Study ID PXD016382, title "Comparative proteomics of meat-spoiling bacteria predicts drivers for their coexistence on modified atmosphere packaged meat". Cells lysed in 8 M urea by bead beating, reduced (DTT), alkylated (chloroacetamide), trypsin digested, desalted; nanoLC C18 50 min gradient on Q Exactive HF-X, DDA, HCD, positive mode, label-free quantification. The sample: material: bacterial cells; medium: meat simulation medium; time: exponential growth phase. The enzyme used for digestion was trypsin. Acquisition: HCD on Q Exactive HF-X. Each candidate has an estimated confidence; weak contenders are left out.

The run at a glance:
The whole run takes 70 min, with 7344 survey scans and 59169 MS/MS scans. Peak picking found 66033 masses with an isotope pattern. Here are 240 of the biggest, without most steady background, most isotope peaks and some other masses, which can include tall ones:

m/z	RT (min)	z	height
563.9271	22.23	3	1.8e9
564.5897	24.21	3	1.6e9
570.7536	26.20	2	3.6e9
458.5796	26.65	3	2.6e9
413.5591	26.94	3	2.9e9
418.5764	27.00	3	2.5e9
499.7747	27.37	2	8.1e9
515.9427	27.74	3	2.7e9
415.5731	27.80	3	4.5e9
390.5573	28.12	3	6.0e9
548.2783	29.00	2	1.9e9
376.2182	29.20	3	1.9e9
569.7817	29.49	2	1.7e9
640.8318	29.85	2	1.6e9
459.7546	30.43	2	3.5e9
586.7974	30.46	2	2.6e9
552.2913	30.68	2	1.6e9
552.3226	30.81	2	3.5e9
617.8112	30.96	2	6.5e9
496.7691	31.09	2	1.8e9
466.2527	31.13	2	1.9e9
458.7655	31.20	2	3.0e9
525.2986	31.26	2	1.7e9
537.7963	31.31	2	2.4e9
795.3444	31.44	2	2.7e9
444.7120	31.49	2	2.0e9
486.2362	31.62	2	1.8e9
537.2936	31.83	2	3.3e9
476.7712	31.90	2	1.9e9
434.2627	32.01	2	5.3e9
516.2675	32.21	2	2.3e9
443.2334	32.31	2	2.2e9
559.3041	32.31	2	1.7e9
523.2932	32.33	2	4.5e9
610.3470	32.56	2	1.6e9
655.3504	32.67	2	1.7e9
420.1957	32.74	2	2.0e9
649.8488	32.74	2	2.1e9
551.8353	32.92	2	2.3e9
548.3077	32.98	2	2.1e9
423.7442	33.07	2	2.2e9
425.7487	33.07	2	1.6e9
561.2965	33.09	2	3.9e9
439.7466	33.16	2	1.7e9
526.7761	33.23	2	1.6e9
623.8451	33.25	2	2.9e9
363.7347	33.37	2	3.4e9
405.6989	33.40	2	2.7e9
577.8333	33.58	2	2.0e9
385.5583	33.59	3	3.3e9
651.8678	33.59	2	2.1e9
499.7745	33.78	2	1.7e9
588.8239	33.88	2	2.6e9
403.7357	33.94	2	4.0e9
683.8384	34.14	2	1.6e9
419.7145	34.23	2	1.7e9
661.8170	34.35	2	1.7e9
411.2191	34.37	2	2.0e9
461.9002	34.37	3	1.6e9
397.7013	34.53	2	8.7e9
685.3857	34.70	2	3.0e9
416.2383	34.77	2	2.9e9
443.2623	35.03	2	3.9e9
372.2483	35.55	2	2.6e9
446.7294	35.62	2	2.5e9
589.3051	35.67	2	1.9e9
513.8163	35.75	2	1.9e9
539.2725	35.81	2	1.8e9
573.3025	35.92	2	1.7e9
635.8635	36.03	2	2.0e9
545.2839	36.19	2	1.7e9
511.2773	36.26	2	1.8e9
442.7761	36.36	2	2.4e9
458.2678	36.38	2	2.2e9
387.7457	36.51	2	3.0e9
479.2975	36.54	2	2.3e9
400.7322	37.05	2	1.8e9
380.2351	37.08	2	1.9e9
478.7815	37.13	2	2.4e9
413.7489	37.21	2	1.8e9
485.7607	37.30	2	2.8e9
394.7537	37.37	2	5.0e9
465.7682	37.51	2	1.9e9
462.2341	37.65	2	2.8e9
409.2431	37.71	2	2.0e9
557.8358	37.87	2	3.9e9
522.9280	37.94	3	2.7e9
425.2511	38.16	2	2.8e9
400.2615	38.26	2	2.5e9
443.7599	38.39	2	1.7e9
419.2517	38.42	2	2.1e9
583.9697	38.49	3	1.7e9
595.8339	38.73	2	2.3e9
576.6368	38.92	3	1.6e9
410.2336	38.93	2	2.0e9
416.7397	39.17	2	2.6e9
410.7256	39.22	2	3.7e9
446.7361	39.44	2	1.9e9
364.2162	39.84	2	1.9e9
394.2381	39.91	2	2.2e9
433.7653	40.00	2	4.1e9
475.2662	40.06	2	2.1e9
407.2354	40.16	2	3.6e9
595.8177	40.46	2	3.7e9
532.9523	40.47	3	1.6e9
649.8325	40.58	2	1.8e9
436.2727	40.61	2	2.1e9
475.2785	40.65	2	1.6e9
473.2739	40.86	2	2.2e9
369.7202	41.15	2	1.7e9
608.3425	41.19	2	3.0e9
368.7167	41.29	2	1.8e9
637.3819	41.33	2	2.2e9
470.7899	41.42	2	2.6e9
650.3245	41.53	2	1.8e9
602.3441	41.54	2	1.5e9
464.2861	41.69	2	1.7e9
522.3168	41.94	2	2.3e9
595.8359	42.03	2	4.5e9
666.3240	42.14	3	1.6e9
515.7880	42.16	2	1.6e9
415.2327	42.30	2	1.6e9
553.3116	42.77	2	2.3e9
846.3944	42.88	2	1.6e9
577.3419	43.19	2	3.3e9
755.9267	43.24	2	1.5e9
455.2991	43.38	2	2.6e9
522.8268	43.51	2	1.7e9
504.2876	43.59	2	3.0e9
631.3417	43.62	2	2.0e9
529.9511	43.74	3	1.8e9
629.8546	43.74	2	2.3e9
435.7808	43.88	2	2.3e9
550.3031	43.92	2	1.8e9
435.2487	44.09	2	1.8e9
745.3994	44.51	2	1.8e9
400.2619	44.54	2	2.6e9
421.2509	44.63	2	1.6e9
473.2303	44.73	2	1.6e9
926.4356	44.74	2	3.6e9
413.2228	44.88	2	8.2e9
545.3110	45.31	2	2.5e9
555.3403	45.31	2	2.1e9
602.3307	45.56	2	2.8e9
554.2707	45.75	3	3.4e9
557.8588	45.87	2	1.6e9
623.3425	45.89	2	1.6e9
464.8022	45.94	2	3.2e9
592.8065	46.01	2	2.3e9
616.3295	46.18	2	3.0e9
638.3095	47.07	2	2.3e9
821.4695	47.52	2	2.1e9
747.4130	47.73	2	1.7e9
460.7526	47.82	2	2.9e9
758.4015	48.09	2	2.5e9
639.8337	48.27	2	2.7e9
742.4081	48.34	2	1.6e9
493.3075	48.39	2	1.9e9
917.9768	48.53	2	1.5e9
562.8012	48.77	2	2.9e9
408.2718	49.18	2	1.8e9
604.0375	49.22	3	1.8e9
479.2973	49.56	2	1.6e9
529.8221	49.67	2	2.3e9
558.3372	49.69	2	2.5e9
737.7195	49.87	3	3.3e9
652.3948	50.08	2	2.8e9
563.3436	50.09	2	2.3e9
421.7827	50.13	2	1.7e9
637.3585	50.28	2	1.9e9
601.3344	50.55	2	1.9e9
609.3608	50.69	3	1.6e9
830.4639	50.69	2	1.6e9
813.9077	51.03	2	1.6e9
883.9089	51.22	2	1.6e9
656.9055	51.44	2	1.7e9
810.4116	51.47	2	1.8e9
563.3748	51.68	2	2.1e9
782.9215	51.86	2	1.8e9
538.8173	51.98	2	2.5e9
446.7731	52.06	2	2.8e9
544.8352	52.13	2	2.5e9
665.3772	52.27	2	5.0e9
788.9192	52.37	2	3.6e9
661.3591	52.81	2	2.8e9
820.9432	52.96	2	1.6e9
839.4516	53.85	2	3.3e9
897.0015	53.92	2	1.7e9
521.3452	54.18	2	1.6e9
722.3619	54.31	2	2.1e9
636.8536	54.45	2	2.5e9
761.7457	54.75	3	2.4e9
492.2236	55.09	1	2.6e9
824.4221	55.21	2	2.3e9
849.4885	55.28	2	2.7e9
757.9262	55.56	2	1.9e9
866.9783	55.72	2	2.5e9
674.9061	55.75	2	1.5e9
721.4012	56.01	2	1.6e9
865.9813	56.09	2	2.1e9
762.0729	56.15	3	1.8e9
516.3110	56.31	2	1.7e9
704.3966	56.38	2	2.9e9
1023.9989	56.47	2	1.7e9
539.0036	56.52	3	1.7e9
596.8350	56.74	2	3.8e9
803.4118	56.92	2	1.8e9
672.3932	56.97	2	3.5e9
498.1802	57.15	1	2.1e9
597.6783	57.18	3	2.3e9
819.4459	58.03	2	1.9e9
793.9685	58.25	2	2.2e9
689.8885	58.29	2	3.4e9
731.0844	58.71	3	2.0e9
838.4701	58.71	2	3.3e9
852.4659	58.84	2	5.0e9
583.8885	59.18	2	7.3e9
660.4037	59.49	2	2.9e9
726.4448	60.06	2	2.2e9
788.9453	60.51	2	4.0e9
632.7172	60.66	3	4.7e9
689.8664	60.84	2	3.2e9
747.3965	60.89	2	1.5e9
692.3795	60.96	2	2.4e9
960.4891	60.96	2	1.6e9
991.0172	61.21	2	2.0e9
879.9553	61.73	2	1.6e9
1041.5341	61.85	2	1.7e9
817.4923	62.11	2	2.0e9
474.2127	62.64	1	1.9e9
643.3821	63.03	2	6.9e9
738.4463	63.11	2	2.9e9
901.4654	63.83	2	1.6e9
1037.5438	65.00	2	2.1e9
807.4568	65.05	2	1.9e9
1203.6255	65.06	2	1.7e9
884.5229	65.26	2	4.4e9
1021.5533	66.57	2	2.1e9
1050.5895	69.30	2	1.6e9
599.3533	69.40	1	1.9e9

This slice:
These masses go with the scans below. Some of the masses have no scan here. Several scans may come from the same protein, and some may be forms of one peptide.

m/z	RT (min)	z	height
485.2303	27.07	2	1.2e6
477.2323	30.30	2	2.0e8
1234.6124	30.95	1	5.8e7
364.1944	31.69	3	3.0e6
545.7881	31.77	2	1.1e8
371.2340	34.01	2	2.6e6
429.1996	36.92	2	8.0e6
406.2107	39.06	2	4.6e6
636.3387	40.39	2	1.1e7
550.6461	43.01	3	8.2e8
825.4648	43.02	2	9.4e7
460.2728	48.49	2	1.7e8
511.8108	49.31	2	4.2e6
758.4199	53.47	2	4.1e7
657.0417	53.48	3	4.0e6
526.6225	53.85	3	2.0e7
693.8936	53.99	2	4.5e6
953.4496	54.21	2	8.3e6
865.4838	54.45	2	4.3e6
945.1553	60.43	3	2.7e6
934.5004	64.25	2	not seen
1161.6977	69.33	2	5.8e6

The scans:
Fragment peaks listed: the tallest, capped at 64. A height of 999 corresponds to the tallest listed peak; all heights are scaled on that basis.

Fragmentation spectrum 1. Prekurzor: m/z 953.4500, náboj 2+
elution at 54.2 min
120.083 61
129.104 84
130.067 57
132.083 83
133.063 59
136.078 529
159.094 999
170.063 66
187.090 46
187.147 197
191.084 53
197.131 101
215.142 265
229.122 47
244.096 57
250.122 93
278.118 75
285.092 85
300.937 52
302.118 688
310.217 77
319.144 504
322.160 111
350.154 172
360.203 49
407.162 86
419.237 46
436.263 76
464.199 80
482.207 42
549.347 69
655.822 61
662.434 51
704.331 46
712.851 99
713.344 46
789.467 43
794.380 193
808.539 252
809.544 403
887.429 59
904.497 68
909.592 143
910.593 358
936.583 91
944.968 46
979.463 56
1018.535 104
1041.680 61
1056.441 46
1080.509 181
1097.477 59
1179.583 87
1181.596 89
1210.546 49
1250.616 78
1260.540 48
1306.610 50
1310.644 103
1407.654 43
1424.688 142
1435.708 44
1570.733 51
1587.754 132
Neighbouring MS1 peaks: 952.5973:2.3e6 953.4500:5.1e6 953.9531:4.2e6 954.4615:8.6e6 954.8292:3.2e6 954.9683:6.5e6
Fragment annotation: 133.063 is y1; 319.144 is y2; 482.207 is y3; 215.142 is b2; 789.467 is b7; 904.497 is b8; 1018.535 is b9; 1181.596 is b10; 1310.644 is b11; 655.822 is b11(2+); 1424.688 is b12; 712.851 is b12(2+); 1587.754 is b13; 794.380 is b13(2+); 887.429 is b14(2+); 302.118 is y2-NH3; 464.199 is y3-H2O; 197.131 is b2-H2O; 310.217 is b3-H2O; 1407.654 is b12-NH3; 704.331 is b12-NH3(2+); 1570.733 is b13-NH3; 187.147 is a2; 244.096 is internal EN; 250.122 is internal NY-CO; 278.118 is internal NY; 322.160 is internal YW-CO; 350.154 is internal YW; 407.162 is internal NYE; 419.237 is internal TLGF; 120.083 is imm F; 136.078 is imm Y; 159.094 is imm W
Putative IDs:
1) ITLGFKEDNYENYWN [99%]
Source protein: Putative oxidoreductase with thioredoxin domain (yusI, A0A1D2KKU5)

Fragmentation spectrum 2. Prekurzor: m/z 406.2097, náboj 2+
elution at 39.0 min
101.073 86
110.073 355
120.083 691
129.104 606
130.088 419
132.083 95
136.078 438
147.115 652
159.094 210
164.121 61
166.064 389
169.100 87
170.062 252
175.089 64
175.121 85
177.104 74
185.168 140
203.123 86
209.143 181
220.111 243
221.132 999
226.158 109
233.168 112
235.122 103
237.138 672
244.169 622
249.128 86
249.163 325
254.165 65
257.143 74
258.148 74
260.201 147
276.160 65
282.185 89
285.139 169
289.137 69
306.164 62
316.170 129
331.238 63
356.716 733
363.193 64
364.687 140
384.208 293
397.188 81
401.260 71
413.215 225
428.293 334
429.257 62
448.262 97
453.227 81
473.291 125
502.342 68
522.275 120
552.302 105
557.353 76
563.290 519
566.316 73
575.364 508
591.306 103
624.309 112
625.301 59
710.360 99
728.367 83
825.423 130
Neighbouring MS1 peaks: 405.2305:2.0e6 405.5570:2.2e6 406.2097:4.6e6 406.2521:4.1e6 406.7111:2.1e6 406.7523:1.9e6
Fragment annotation: -
Putative IDs: no confident match

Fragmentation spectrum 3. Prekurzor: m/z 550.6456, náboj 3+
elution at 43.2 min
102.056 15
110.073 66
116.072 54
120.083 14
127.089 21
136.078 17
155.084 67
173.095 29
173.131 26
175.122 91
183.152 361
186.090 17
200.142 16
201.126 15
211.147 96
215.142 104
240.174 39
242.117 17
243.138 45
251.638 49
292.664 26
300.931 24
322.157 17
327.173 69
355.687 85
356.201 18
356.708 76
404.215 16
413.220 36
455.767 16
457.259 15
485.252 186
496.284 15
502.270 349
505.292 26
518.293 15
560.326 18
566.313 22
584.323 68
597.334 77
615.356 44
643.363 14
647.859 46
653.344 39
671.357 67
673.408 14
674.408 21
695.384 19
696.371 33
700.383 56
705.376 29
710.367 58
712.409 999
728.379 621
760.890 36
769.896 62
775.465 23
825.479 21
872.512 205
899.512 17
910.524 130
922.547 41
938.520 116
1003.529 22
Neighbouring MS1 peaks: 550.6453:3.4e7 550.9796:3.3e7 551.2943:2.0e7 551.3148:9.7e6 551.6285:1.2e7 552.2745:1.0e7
Fragment annotation: 175.122 is y1; 502.270 is y4; 251.638 is y4(2+); 615.356 is y5; 712.409 is y6; 356.708 is y6(2+); 922.547 is y8; 647.859 is y12(2+); 485.252 is b5; 584.323 is b6; 292.664 is b6(2+); 671.357 is b7; 728.379 is b8; 413.220 is b9(2+); 938.520 is b10; 518.293 is b11(2+); 695.384 is y6-NH3; 566.313 is b6-H2O; 653.344 is b7-H2O; 327.173 is b7-H2O(2+); 710.367 is b8-H2O; 355.687 is b8-H2O(2+); 404.215 is b9-H2O(2+); 457.259 is a5; 643.363 is a7; 700.383 is a8; 910.524 is a10; 127.089 is internal GP-CO; 155.084 is internal GP; 183.152 is internal PI-CO; 211.147 is internal PI; 242.117 is internal SGP; 102.056 is imm E
Putative IDs:
1) RAGAEVSGPIPLPTER [99%]
Source protein: Small ribosomal subunit protein uS10 (rpsJ, A0A1D2KGY6)

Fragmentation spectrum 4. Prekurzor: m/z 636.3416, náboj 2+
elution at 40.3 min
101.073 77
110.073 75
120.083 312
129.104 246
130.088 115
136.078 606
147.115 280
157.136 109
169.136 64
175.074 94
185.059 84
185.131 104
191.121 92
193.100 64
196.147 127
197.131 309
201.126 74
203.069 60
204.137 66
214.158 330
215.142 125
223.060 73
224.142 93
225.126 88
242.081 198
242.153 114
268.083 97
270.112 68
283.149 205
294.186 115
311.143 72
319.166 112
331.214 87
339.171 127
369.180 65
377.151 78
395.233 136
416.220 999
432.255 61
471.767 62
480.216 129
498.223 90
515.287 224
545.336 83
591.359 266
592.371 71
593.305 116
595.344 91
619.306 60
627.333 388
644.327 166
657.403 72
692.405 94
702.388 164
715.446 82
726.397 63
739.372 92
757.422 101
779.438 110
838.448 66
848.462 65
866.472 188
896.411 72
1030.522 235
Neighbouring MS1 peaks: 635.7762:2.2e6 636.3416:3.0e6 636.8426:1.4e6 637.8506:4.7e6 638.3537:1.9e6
Fragment annotation: 147.115 is y1; 319.166 is y3; 416.220 is y4; 515.287 is y5; 644.327 is y6; 757.422 is y7; 1030.522 is y10; 242.153 is b2; 129.104 is y1-H2O; 130.088 is y1-NH3; 224.142 is b2-H2O; 225.126 is b2-NH3; 339.171 is b3-H2O; 498.223 is b5-NH3; 739.372 is b7-H2O; 838.448 is b8-H2O; 101.073 is a1; 214.158 is a2; 627.333 is precursor-H2O(2+); 270.112 is internal PGD; 369.180 is internal VPGD
Putative IDs:
1) QLN(+0.98)GTIEVPGDK [90%]
Source protein: 3-phosphoshikimate 1-carboxyvinyltransferase (aroA, A0A1D2LDS6)

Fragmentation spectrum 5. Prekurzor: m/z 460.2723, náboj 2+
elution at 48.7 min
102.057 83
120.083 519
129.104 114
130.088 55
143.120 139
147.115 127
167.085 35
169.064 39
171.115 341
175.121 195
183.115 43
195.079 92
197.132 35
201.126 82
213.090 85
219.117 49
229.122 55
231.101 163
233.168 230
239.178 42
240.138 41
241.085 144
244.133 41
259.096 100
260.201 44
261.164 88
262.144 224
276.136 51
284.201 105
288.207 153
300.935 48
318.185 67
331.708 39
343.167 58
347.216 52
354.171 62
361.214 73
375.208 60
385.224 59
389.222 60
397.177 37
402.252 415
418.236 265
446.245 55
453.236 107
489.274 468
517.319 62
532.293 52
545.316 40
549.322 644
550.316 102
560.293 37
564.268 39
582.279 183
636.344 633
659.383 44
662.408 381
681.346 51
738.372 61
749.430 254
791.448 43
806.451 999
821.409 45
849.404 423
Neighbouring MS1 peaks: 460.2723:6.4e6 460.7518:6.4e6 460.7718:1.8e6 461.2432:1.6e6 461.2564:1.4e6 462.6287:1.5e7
Fragment annotation: 147.115 is y1; 262.144 is y2; 361.214 is y3; 418.236 is y4; 489.274 is y5; 636.344 is y6; 749.430 is y7; 806.451 is y8; 171.115 is b2; 284.201 is b3; 129.104 is y1-H2O; 130.088 is y1-NH3; 244.133 is y2-H2O; 143.120 is a2; 219.117 is internal FA; 233.168 is internal LF-CO; 261.164 is internal LF; 276.136 is internal FAG; 318.185 is internal GLF; 343.167 is internal AGVD; 375.208 is internal FAGV; 389.222 is internal GLFA; 120.083 is imm F
Putative IDs:
1) IGLFAGVDK [99%]
Source protein: 3-hydroxyacyl-[acyl-carrier-protein] dehydratase FabZ (fabZ, A0A1D2K5T4)
Looks chimeric with: EELFNLR (2+), giving 175.121 is y1; 259.096 is b2; 288.207 is y2; 402.252 is y3; 549.322 is y4; 662.408 is y5; 791.448 is y6

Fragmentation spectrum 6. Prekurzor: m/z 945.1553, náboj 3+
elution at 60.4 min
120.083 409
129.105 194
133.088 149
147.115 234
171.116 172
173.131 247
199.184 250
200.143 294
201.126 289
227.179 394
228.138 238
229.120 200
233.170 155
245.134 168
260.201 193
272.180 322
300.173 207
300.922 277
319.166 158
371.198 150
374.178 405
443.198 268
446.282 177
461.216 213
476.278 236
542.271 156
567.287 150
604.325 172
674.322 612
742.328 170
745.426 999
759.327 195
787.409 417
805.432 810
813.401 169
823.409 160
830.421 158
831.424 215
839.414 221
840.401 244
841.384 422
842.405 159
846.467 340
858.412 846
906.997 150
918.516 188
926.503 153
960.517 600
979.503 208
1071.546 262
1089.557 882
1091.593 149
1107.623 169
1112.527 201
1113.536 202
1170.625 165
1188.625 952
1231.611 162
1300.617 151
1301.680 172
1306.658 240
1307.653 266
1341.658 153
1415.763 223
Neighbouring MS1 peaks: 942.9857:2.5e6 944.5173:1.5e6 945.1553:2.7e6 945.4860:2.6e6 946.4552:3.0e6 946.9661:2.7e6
Fragment annotation: 147.115 is y1; 260.201 is y2; 476.278 is y4; 745.426 is y7; 846.467 is y8; 960.517 is y9; 1089.557 is y10; 1188.625 is y11; 1415.763 is y13; 300.173 is b2; 858.412 is b7; 129.105 is y1-H2O; 1071.546 is y10-H2O; 1170.625 is y11-H2O; 979.503 is y18-NH3(2+); 840.401 is b7-H2O; 841.384 is b7-NH3; 1300.617 is b11-H2O; 272.180 is a2; 830.421 is a7; 371.198 is internal TPTA; 374.178 is internal PFE; 674.322 is internal PFESVN; 120.083 is imm F; 831.424 is a7 13C
Putative IDs:
1) WLTDNEVPFESVNIVENTPTASELK as its M+1 isotope [98%]
Source protein: Putative oxidoreductase with thioredoxin domain (yusI, A0A1D2KKU5)

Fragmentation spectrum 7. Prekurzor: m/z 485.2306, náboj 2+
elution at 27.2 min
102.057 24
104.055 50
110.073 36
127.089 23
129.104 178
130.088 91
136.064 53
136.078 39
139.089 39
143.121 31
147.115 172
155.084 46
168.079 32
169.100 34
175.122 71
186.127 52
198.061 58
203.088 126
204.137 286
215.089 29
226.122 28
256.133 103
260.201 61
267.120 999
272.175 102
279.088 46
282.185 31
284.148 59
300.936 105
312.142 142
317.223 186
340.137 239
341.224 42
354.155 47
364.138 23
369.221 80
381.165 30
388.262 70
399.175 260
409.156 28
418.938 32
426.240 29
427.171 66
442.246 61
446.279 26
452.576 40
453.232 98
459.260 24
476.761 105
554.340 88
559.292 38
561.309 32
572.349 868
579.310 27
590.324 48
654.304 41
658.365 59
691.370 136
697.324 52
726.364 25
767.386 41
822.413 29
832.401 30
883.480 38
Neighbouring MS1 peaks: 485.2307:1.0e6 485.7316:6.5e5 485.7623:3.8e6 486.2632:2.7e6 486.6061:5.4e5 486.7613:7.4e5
Fragment annotation: 147.115 is y1; 260.201 is y2; 590.324 is y5; 691.370 is y6; 822.413 is y7; 279.088 is b2; 129.104 is y1-H2O; 130.088 is y1-NH3; 215.089 is b2-CH4SO; 453.232 is precursor-CH4SO(2+); 102.057 is imm E; 104.055 is imm M
Putative IDs:
1) M(+15.99)MTSNEIK [85%]
2) something else [15%]
Source protein: 3-hydroxyacyl-[acyl-carrier-protein] dehydratase FabZ (fabZ, A0A1D2K5T4)

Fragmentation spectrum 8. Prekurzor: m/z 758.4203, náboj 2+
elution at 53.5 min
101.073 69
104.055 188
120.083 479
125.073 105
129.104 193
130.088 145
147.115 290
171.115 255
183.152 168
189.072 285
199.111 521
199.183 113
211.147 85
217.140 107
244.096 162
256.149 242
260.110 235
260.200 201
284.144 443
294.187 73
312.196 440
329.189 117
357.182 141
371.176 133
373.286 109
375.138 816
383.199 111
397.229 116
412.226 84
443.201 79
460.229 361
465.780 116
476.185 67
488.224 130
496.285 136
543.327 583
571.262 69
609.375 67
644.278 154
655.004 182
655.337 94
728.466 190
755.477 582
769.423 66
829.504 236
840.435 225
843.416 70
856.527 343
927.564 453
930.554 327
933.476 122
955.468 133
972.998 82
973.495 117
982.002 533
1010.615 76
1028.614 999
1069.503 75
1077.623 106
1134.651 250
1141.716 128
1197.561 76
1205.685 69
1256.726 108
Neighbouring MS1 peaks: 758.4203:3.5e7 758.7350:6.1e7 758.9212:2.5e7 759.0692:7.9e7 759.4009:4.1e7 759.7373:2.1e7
Fragment annotation: 147.115 is y1; 260.200 is y2; 373.286 is y3; 755.477 is y7; 856.527 is y8; 927.564 is y9; 1028.614 is y10; 1256.726 is y12; 189.072 is b2; 260.110 is b3; 375.138 is b4; 488.224 is b5; 129.104 is y1-H2O; 130.088 is y1-NH3; 571.262 is b6-H2O; 460.229 is a5; 244.096 is internal GAD; 357.182 is internal GADI; 383.199 is internal PDGL; 496.285 is internal PDGLI; 104.055 is imm M
Putative IDs:
1) MGADITATPDGLIIK [99%]
Source protein: 3-phosphoshikimate 1-carboxyvinyltransferase (aroA, A0A1D2LDS6)
Looks chimeric with: TPIPWSSADNAGFTTGKPWLK (3+), giving 199.111 is b2; 312.196 is b3; 829.504 is y7; 840.435 is b8; 930.554 is y8; 955.468 is b9; 1069.503 is b10; 1077.623 is y9; 1134.651 is y10; 1205.685 is y11

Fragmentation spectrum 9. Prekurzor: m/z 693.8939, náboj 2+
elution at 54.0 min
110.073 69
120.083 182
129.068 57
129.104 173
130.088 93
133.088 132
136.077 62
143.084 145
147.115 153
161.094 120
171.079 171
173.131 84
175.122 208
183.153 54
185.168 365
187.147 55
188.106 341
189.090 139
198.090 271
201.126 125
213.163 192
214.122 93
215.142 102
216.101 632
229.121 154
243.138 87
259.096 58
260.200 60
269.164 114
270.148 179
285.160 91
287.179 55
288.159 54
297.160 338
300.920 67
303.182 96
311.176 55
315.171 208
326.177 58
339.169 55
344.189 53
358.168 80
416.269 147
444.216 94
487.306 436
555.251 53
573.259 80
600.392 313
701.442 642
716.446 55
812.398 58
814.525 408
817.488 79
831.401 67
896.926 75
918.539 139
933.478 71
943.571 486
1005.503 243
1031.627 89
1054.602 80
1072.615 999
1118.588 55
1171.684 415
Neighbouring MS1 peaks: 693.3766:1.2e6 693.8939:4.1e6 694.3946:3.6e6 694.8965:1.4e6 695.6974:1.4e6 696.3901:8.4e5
Fragment annotation: 175.122 is y1; 303.182 is y2; 416.269 is y3; 487.306 is y4; 600.392 is y5; 701.442 is y6; 814.525 is y7; 943.571 is y8; 1072.615 is y9; 1171.684 is y10; 216.101 is b2; 315.171 is b3; 444.216 is b4; 573.259 is b5; 1054.602 is y9-H2O; 198.090 is b2-H2O; 297.160 is b3-H2O; 555.251 is b5-H2O; 188.106 is a2; 287.179 is a3; 173.131 is internal TV-CO; 187.147 is internal LT-CO; 201.126 is internal TV; 215.142 is internal LT; 229.121 is internal VE; 243.138 is internal EL; 259.096 is internal EE; 326.177 is internal ELT-H2O; 344.189 is internal ELT; 358.168 is internal VEE
Putative IDs:
1) NTVEELTIALQR [99%]
Source protein: RNA polymerase sigma factor SigB (sigB, A0A1D2KBV1)

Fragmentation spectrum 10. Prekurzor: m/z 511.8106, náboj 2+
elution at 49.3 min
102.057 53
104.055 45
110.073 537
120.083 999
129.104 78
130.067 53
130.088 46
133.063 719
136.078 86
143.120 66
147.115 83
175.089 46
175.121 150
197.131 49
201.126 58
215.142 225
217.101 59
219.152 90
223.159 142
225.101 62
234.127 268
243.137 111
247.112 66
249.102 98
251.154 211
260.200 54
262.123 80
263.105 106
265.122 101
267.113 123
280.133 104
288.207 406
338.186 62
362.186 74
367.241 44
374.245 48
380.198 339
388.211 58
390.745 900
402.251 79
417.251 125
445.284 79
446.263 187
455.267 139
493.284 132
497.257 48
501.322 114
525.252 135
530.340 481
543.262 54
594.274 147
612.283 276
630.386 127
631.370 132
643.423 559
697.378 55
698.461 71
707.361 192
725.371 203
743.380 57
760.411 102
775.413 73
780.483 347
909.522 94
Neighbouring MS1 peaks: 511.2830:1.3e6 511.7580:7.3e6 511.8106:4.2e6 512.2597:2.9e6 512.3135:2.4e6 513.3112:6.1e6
Fragment annotation: 147.115 is y1; 530.340 is y5; 643.423 is y6; 251.154 is b2; 380.198 is b3; 493.284 is b4; 129.104 is y1-H2O; 130.088 is y1-NH3; 201.126 is y2-NH3; 362.186 is b3-H2O; 223.159 is a2; 102.057 is imm E; 110.073 is imm H
Putative IDs:
1) HIELALQAK [45%]
2) something else [55%]
Source protein: Protein translocase subunit SecA (secA, A0ABM9V792, Leuconostoc gasicomitatum), if the peptide is right
Looks chimeric with: NFEWANLK (2+), giving 260.200 is y2; 262.123 is b2; 374.245 is y3; 445.284 is y4; 631.370 is y5; 760.411 is y6

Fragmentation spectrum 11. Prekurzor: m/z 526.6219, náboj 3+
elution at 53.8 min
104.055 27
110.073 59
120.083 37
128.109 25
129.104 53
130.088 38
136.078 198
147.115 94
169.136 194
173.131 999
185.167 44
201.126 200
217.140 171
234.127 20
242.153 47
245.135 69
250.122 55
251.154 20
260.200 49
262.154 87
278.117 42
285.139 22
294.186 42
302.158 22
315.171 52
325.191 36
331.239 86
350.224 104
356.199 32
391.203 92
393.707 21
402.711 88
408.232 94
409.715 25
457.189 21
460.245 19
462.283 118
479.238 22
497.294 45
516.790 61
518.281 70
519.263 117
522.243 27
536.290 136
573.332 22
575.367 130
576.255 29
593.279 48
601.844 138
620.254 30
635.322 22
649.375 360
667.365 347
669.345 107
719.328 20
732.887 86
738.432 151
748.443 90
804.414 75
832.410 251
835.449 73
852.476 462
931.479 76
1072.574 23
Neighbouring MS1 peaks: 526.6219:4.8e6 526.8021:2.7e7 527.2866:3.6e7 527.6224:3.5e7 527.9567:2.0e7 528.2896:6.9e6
Fragment annotation: 262.154 is y2; 391.203 is y3; 635.322 is y5; 460.245 is y8(2+); 516.790 is y9(2+); 573.332 is y10(2+); 601.844 is y11(2+); 667.365 is y12(2+); 732.887 is y13(2+); 245.135 is b2; 217.140 is a2; 104.055 is imm M; 120.083 is imm F
Putative IDs:
1) LMMGILAGRPFESR [99%]
Source protein: 3-phosphoshikimate 1-carboxyvinyltransferase (aroA, A0A1D2LDS6)
Looks chimeric with: SLNYLMALK (2+), giving 147.115 is y1; 201.126 is b2; 260.200 is y2; 315.171 is b3; 331.239 is y3; 462.283 is y4; 575.367 is y5; 738.432 is y6; 852.476 is y7

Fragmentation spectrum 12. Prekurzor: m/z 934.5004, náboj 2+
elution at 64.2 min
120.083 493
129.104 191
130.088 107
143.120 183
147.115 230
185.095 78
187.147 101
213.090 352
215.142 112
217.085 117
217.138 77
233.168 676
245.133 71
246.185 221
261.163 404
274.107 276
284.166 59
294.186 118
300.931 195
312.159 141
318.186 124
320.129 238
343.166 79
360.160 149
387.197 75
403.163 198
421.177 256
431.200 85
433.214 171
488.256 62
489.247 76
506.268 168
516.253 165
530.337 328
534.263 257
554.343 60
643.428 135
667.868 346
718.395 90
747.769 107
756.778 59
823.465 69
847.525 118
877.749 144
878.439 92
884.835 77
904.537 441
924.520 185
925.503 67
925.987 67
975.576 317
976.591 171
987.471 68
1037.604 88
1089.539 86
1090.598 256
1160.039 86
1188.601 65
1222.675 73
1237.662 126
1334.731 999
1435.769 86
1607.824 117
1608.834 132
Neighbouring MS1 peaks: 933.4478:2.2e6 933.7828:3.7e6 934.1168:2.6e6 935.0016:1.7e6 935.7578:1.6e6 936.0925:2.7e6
Fragment annotation: 147.115 is y1; 246.185 is y2; 530.337 is y5; 643.428 is y6; 904.537 is y9; 975.576 is y10; 1090.598 is y11; 1334.731 is y13; 667.868 is y13(2+); 1435.769 is y14; 718.395 is y14(2+); 1607.824 is y16; 261.163 is b2; 318.186 is b3; 433.214 is b4; 534.263 is b5; 129.104 is y1-H2O; 130.088 is y1-NH3; 516.253 is b5-H2O; 233.168 is a2; 506.268 is a5; 925.987 is precursor-NH3(2+); 217.085 is internal DT; 217.138 is internal PF-CO; 245.133 is internal PF; 274.107 is internal GDT; 320.129 is internal FGD; 360.160 is internal PFD; 421.177 is internal FGDT; 431.200 is internal PFDA; 120.083 is imm F; 1608.834 is y16 13C
Putative IDs:
1) IFGDTPFDAGGFIGNIVK [99%]
Source protein: DoxX family protein (BTBSAS_100003, A0A2X0QCK2)

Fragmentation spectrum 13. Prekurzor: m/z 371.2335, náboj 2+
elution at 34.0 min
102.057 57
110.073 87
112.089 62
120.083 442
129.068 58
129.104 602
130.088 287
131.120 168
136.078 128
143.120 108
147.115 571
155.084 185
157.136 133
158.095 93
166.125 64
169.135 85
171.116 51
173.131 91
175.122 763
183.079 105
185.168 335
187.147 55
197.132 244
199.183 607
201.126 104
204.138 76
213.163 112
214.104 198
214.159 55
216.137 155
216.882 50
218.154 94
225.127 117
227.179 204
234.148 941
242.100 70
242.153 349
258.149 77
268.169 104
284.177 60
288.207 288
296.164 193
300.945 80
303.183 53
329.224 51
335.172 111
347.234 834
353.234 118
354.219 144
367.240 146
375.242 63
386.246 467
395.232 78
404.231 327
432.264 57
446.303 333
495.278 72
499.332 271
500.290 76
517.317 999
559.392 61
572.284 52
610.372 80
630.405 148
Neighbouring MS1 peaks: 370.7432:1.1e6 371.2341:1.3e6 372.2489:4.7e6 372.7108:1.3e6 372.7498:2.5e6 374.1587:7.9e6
Fragment annotation: -
Putative IDs: unidentified

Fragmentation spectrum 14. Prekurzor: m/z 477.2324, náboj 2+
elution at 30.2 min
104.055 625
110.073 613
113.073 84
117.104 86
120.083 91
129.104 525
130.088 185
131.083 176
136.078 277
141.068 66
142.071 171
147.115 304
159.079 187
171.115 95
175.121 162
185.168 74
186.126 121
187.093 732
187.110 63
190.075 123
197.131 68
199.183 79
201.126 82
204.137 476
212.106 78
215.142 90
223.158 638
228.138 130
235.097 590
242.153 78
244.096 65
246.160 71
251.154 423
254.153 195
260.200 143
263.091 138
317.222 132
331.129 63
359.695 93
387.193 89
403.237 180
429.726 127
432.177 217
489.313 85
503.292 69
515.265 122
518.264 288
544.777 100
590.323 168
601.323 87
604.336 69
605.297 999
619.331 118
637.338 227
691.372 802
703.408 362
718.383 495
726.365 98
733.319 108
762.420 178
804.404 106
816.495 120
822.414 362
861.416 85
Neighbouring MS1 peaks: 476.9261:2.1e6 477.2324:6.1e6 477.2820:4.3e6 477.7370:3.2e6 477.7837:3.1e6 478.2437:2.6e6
Relative to scan 7, this peptide measures about 16.00 Da lighter. Shared peaks include scan 7's y1, y2, y5, y6 and y7. Shifted by that mass: scan 7's b2 to 263.091.
Fragment annotation: 147.115 is y1; 260.200 is y2; 503.292 is y4; 590.323 is y5; 691.372 is y6; 822.414 is y7; 263.091 is b2; 129.104 is y1-H2O; 130.088 is y1-NH3; 804.404 is y7-H2O; 235.097 is a2; 331.129 is internal SNE; 432.177 is internal TSNE; 104.055 is imm M
Putative IDs:
1) MMTSNEIK [99%]
Source protein: 3-hydroxyacyl-[acyl-carrier-protein] dehydratase FabZ (fabZ, A0A1D2K5T4)
Looks chimeric with: HIVDTAIGK (2+), giving 204.137 is y2; 251.154 is b2; 317.222 is y3; 489.313 is y5; 604.336 is y6; 637.338 is b6; 703.408 is y7; 816.495 is y8

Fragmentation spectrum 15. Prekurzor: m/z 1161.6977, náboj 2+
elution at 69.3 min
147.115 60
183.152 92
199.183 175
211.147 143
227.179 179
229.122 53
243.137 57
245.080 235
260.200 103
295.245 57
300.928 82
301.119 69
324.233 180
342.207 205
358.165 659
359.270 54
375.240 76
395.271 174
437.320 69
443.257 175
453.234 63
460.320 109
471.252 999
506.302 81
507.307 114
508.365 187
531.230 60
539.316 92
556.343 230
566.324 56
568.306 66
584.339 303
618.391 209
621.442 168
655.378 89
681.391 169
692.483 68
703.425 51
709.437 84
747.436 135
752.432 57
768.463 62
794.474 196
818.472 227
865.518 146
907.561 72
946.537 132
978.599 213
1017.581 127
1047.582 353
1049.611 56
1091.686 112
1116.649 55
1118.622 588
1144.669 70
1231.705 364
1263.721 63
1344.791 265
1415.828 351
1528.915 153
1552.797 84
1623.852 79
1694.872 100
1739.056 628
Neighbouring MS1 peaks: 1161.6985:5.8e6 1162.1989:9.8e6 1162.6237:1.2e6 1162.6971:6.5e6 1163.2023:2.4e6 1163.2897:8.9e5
Fragment annotation: 147.115 is y1; 260.200 is y2; 359.270 is y3; 460.320 is y4; 618.391 is y6; 747.436 is y7; 818.472 is y8; 946.537 is y9; 1047.582 is y10; 1118.622 is y11; 1231.705 is y12; 1344.791 is y13; 1415.828 is y14; 1528.915 is y15; 1739.056 is y17; 227.179 is b2; 342.207 is b3; 471.252 is b4; 584.339 is b5; 681.391 is b6; 794.474 is b7; 907.561 is b8; 978.599 is b9; 1091.686 is b10; 566.324 is b5-H2O; 199.183 is a2; 443.257 is a4; 556.343 is a5; 183.152 is internal LP-CO; 211.147 is internal LP; 229.122 is internal ID; 243.137 is internal EL; 245.080 is internal DE; 324.233 is internal LPI; 358.165 is internal IDE; 395.271 is internal PIIA; 437.320 is internal LPII; 621.442 is internal PIIALL
Putative IDs:
1) LIDELPIIALLATQAEGTTVIK [99%]
Source protein: 3-phosphoshikimate 1-carboxyvinyltransferase (aroA, A0A1D2LDS6)

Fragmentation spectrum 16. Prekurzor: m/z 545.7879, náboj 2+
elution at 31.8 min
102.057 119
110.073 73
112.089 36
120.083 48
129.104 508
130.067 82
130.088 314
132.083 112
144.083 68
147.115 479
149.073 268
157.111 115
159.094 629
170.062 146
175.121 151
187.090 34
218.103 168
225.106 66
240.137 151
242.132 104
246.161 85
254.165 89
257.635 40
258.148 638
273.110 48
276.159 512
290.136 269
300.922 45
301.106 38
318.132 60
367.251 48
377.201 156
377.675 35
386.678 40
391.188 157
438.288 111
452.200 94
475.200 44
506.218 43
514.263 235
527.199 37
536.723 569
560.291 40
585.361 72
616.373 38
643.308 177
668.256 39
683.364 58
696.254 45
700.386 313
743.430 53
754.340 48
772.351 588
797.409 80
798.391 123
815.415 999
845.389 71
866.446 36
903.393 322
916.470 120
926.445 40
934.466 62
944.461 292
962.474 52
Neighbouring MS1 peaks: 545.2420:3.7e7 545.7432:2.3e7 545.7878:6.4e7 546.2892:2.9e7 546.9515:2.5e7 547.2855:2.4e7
Fragment annotation: 147.115 is y1; 276.159 is y2; 391.188 is y3; 506.218 is y4; 934.466 is y8; 254.165 is b2; 367.251 is b3; 438.288 is b4; 585.361 is b5; 700.386 is b6; 815.415 is b7; 944.461 is b8; 129.104 is y1-H2O; 130.088 is y1-NH3; 258.148 is y2-H2O; 683.364 is b6-NH3; 797.409 is b7-H2O; 798.391 is b7-NH3; 926.445 is b8-H2O; 916.470 is a8; 102.057 is imm E; 112.089 is imm R-NH3; 120.083 is imm F
Putative IDs:
1) RPLAFDDEK [99%]
Source protein: Putative oxidoreductase with thioredoxin domain (yusI, A0A1D2KKU5)
Looks chimeric with: WMEEHMAR (2+), giving 175.121 is y1; 246.161 is y2; 318.132 is b2; 377.201 is y3; 514.263 is y4; 643.308 is y5; 772.351 is y6; 903.393 is y7

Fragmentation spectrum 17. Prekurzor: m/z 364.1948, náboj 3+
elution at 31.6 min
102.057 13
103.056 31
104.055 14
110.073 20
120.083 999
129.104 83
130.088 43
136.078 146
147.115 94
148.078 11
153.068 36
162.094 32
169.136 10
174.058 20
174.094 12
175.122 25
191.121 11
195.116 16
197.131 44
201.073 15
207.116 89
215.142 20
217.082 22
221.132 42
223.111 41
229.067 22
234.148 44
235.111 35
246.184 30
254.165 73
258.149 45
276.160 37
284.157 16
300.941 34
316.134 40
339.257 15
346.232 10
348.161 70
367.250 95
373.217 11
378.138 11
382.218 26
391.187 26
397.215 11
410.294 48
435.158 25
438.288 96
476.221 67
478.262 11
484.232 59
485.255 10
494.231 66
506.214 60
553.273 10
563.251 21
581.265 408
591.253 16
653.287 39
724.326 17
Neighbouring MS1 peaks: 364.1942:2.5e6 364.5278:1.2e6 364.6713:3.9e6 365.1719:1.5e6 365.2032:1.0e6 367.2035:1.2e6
The same neutral mass as scan 16, in a different charge state and at about the same time. Recurring here: that scan's b2, b3, b4, y1, y2, y3 and y4.
Fragment annotation: 147.115 is y1; 276.160 is y2; 391.187 is y3; 506.214 is y4; 653.287 is y5; 724.326 is y6; 254.165 is b2; 367.250 is b3; 438.288 is b4; 129.104 is y1-H2O; 130.088 is y1-NH3; 258.149 is y2-H2O; 175.122 is b3-H2O(2+); 339.257 is a3; 410.294 is a4; 102.057 is imm E; 120.083 is imm F
Putative IDs:
1) RPLAFDDEK [99%]
Source protein: Putative oxidoreductase with thioredoxin domain (yusI, A0A1D2KKU5)

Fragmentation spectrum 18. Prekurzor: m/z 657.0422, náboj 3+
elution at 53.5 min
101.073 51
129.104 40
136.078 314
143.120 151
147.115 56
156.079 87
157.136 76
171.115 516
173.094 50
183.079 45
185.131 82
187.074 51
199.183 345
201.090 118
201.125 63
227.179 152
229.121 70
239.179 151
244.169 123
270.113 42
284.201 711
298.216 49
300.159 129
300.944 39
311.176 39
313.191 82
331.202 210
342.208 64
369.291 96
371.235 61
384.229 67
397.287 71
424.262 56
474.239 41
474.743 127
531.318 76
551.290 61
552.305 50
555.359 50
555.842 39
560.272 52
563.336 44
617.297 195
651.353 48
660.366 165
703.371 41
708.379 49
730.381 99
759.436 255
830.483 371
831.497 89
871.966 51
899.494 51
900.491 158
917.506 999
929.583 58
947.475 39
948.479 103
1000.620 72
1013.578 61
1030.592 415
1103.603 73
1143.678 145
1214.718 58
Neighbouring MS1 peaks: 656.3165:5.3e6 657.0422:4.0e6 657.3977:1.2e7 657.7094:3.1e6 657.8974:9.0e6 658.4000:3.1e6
Fragment annotation: 1103.603 is y9; 552.305 is y9(2+); 651.353 is y11(2+); 708.379 is y12(2+); 871.966 is y15(2+); 227.179 is b2; 342.208 is b3; 199.183 is a2
Putative IDs:
1) LIDIVNPTPK(+57.02)TVDSLMR [25%]
2) LIDIVNPTPKTVD(+57.02)SLMR [5%]
3) something else [70%]
Source protein: Small ribosomal subunit protein uS10 (rpsJ, A0A1D2KGY6), if the peptide is right

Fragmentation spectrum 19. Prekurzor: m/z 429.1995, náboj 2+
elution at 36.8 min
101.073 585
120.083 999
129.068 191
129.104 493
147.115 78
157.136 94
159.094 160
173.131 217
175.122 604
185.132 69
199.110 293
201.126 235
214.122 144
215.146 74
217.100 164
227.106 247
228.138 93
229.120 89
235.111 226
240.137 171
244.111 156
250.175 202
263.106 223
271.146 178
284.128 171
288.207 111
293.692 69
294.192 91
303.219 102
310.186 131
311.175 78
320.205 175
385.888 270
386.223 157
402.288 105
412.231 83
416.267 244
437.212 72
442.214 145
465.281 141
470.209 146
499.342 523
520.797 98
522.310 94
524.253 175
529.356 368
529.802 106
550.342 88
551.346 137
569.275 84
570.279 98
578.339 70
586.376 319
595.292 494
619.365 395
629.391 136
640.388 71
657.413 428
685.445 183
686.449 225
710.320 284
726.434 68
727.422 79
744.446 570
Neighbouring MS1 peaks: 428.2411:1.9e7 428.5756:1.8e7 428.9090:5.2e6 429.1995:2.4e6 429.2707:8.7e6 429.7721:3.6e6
Fragment annotation: 175.122 is y1; 524.253 is y4; 595.292 is y5; 710.320 is y6; 263.106 is b2; 235.111 is a2; 120.083 is imm F
Putative IDs:
1) FDASFDR [85%]
2) something else [15%]
Source protein: RNA polymerase sigma factor SigB (sigB, A0A1D2KBV1)
Looks chimeric with: GAPEGWVSPVKR (3+), giving 129.068 is b2; 303.219 is y2; 402.288 is y3; 499.342 is y4; 586.376 is y5; 685.445 is y6

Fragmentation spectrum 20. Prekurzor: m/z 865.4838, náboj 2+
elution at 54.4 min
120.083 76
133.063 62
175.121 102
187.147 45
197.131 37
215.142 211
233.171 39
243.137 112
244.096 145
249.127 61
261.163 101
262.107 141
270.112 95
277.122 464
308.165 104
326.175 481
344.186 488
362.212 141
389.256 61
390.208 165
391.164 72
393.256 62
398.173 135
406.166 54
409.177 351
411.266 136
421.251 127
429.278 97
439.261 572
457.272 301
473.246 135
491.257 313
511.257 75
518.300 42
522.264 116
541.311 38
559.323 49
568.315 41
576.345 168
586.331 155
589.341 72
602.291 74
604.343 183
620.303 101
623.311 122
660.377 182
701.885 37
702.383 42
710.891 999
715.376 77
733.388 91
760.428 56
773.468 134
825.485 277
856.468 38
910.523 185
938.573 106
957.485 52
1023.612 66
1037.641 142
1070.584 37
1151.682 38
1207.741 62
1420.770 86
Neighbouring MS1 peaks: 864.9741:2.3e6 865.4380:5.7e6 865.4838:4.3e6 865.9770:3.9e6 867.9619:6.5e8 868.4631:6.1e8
Fragment annotation: 175.121 is y1; 389.256 is y3; 518.300 is y4; 589.341 is y5; 660.377 is y6; 773.468 is y7; 910.523 is y8; 1023.612 is y9; 1151.682 is y10; 576.345 is y10(2+); 1420.770 is y13; 710.891 is y13(2+); 760.428 is y14(2+); 957.485 is b9; 1070.584 is b10; 701.885 is y13-H2O(2+); 702.383 is y13-NH3(2+); 390.208 is b4-NH3; 856.468 is precursor-H2O(2+); 270.112 is internal PGD; 326.175 is internal EIT-H2O; 344.186 is internal EIT; 398.173 is internal PGDQ; 511.257 is internal PGDQL
Putative IDs:
1) (-17.03)-QVVPGDQLHLAAEITR [90%]
Source protein: 3-hydroxyacyl-[acyl-carrier-protein] dehydratase FabZ (fabZ, A0A1D2K5T4)

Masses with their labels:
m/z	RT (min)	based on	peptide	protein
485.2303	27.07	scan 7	M(+15.99)MTSNEIK	fabZ
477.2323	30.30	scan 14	MMTSNEIK	fabZ
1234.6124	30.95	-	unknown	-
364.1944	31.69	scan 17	RPLAFDDEK	yusI
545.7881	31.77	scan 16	RPLAFDDEK	yusI
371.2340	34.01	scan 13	unknown	-
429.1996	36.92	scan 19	FDASFDR	sigB
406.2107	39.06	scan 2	unknown	-
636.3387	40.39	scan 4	QLN(+0.98)GTIEVPGDK	aroA
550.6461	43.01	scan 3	RAGAEVSGPIPLPTER	rpsJ
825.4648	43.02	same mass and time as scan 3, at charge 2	RAGAEVSGPIPLPTER	rpsJ
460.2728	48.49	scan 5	IGLFAGVDK	fabZ
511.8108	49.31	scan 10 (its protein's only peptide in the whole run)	HIELALQAK (only a guess)	secA, if the peptide is right (rests on one peptide)
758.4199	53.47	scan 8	MGADITATPDGLIIK	aroA
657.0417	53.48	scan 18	LIDIVNPTPK(+57.02)TVDSLMR (only a guess)	rpsJ, if the peptide is right
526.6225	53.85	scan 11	LMMGILAGRPFESR	aroA
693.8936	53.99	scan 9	NTVEELTIALQR	sigB
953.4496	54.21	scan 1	ITLGFKEDNYENYWN	yusI
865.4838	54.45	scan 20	(-17.03)-QVVPGDQLHLAAEITR	fabZ
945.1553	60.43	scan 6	WLTDNEVPFESVNIVENTPTASELK as its M+1 isotope	yusI
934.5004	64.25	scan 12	IFGDTPFDAGGFIGNIVK	DoxX family protein (A0A2X0QCK2)
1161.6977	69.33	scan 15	LIDELPIIALLATQAEGTTVIK	aroA

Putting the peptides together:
- Scans 1, 6, 16 and 17: 3 peptides of Putative oxidoreductase with thioredoxin domain (yusI, A0A1D2KKU5). These scans cover residues 19-43 and 94-117 of its 117 residues.
- Scans 4, 8, 11 and 15: 4 peptides of 3-phosphoshikimate 1-carboxyvinyltransferase (aroA, A0A1D2LDS6). These scans cover residues 9-20, 97-110, 310-331 and 354-368 of its 425 residues.
- Scans 5, 7, 14 and 20: 3 peptides of 3-hydroxyacyl-[acyl-carrier-protein] dehydratase FabZ (fabZ, A0A1D2K5T4). These scans cover residues 1-8, 81-89 and 95-110 of its 141 residues.
- Scans 9 and 19: 2 peptides of RNA polymerase sigma factor SigB (sigB, A0A1D2KBV1). These scans cover residues 75-81 and 121-132 of its 261 residues.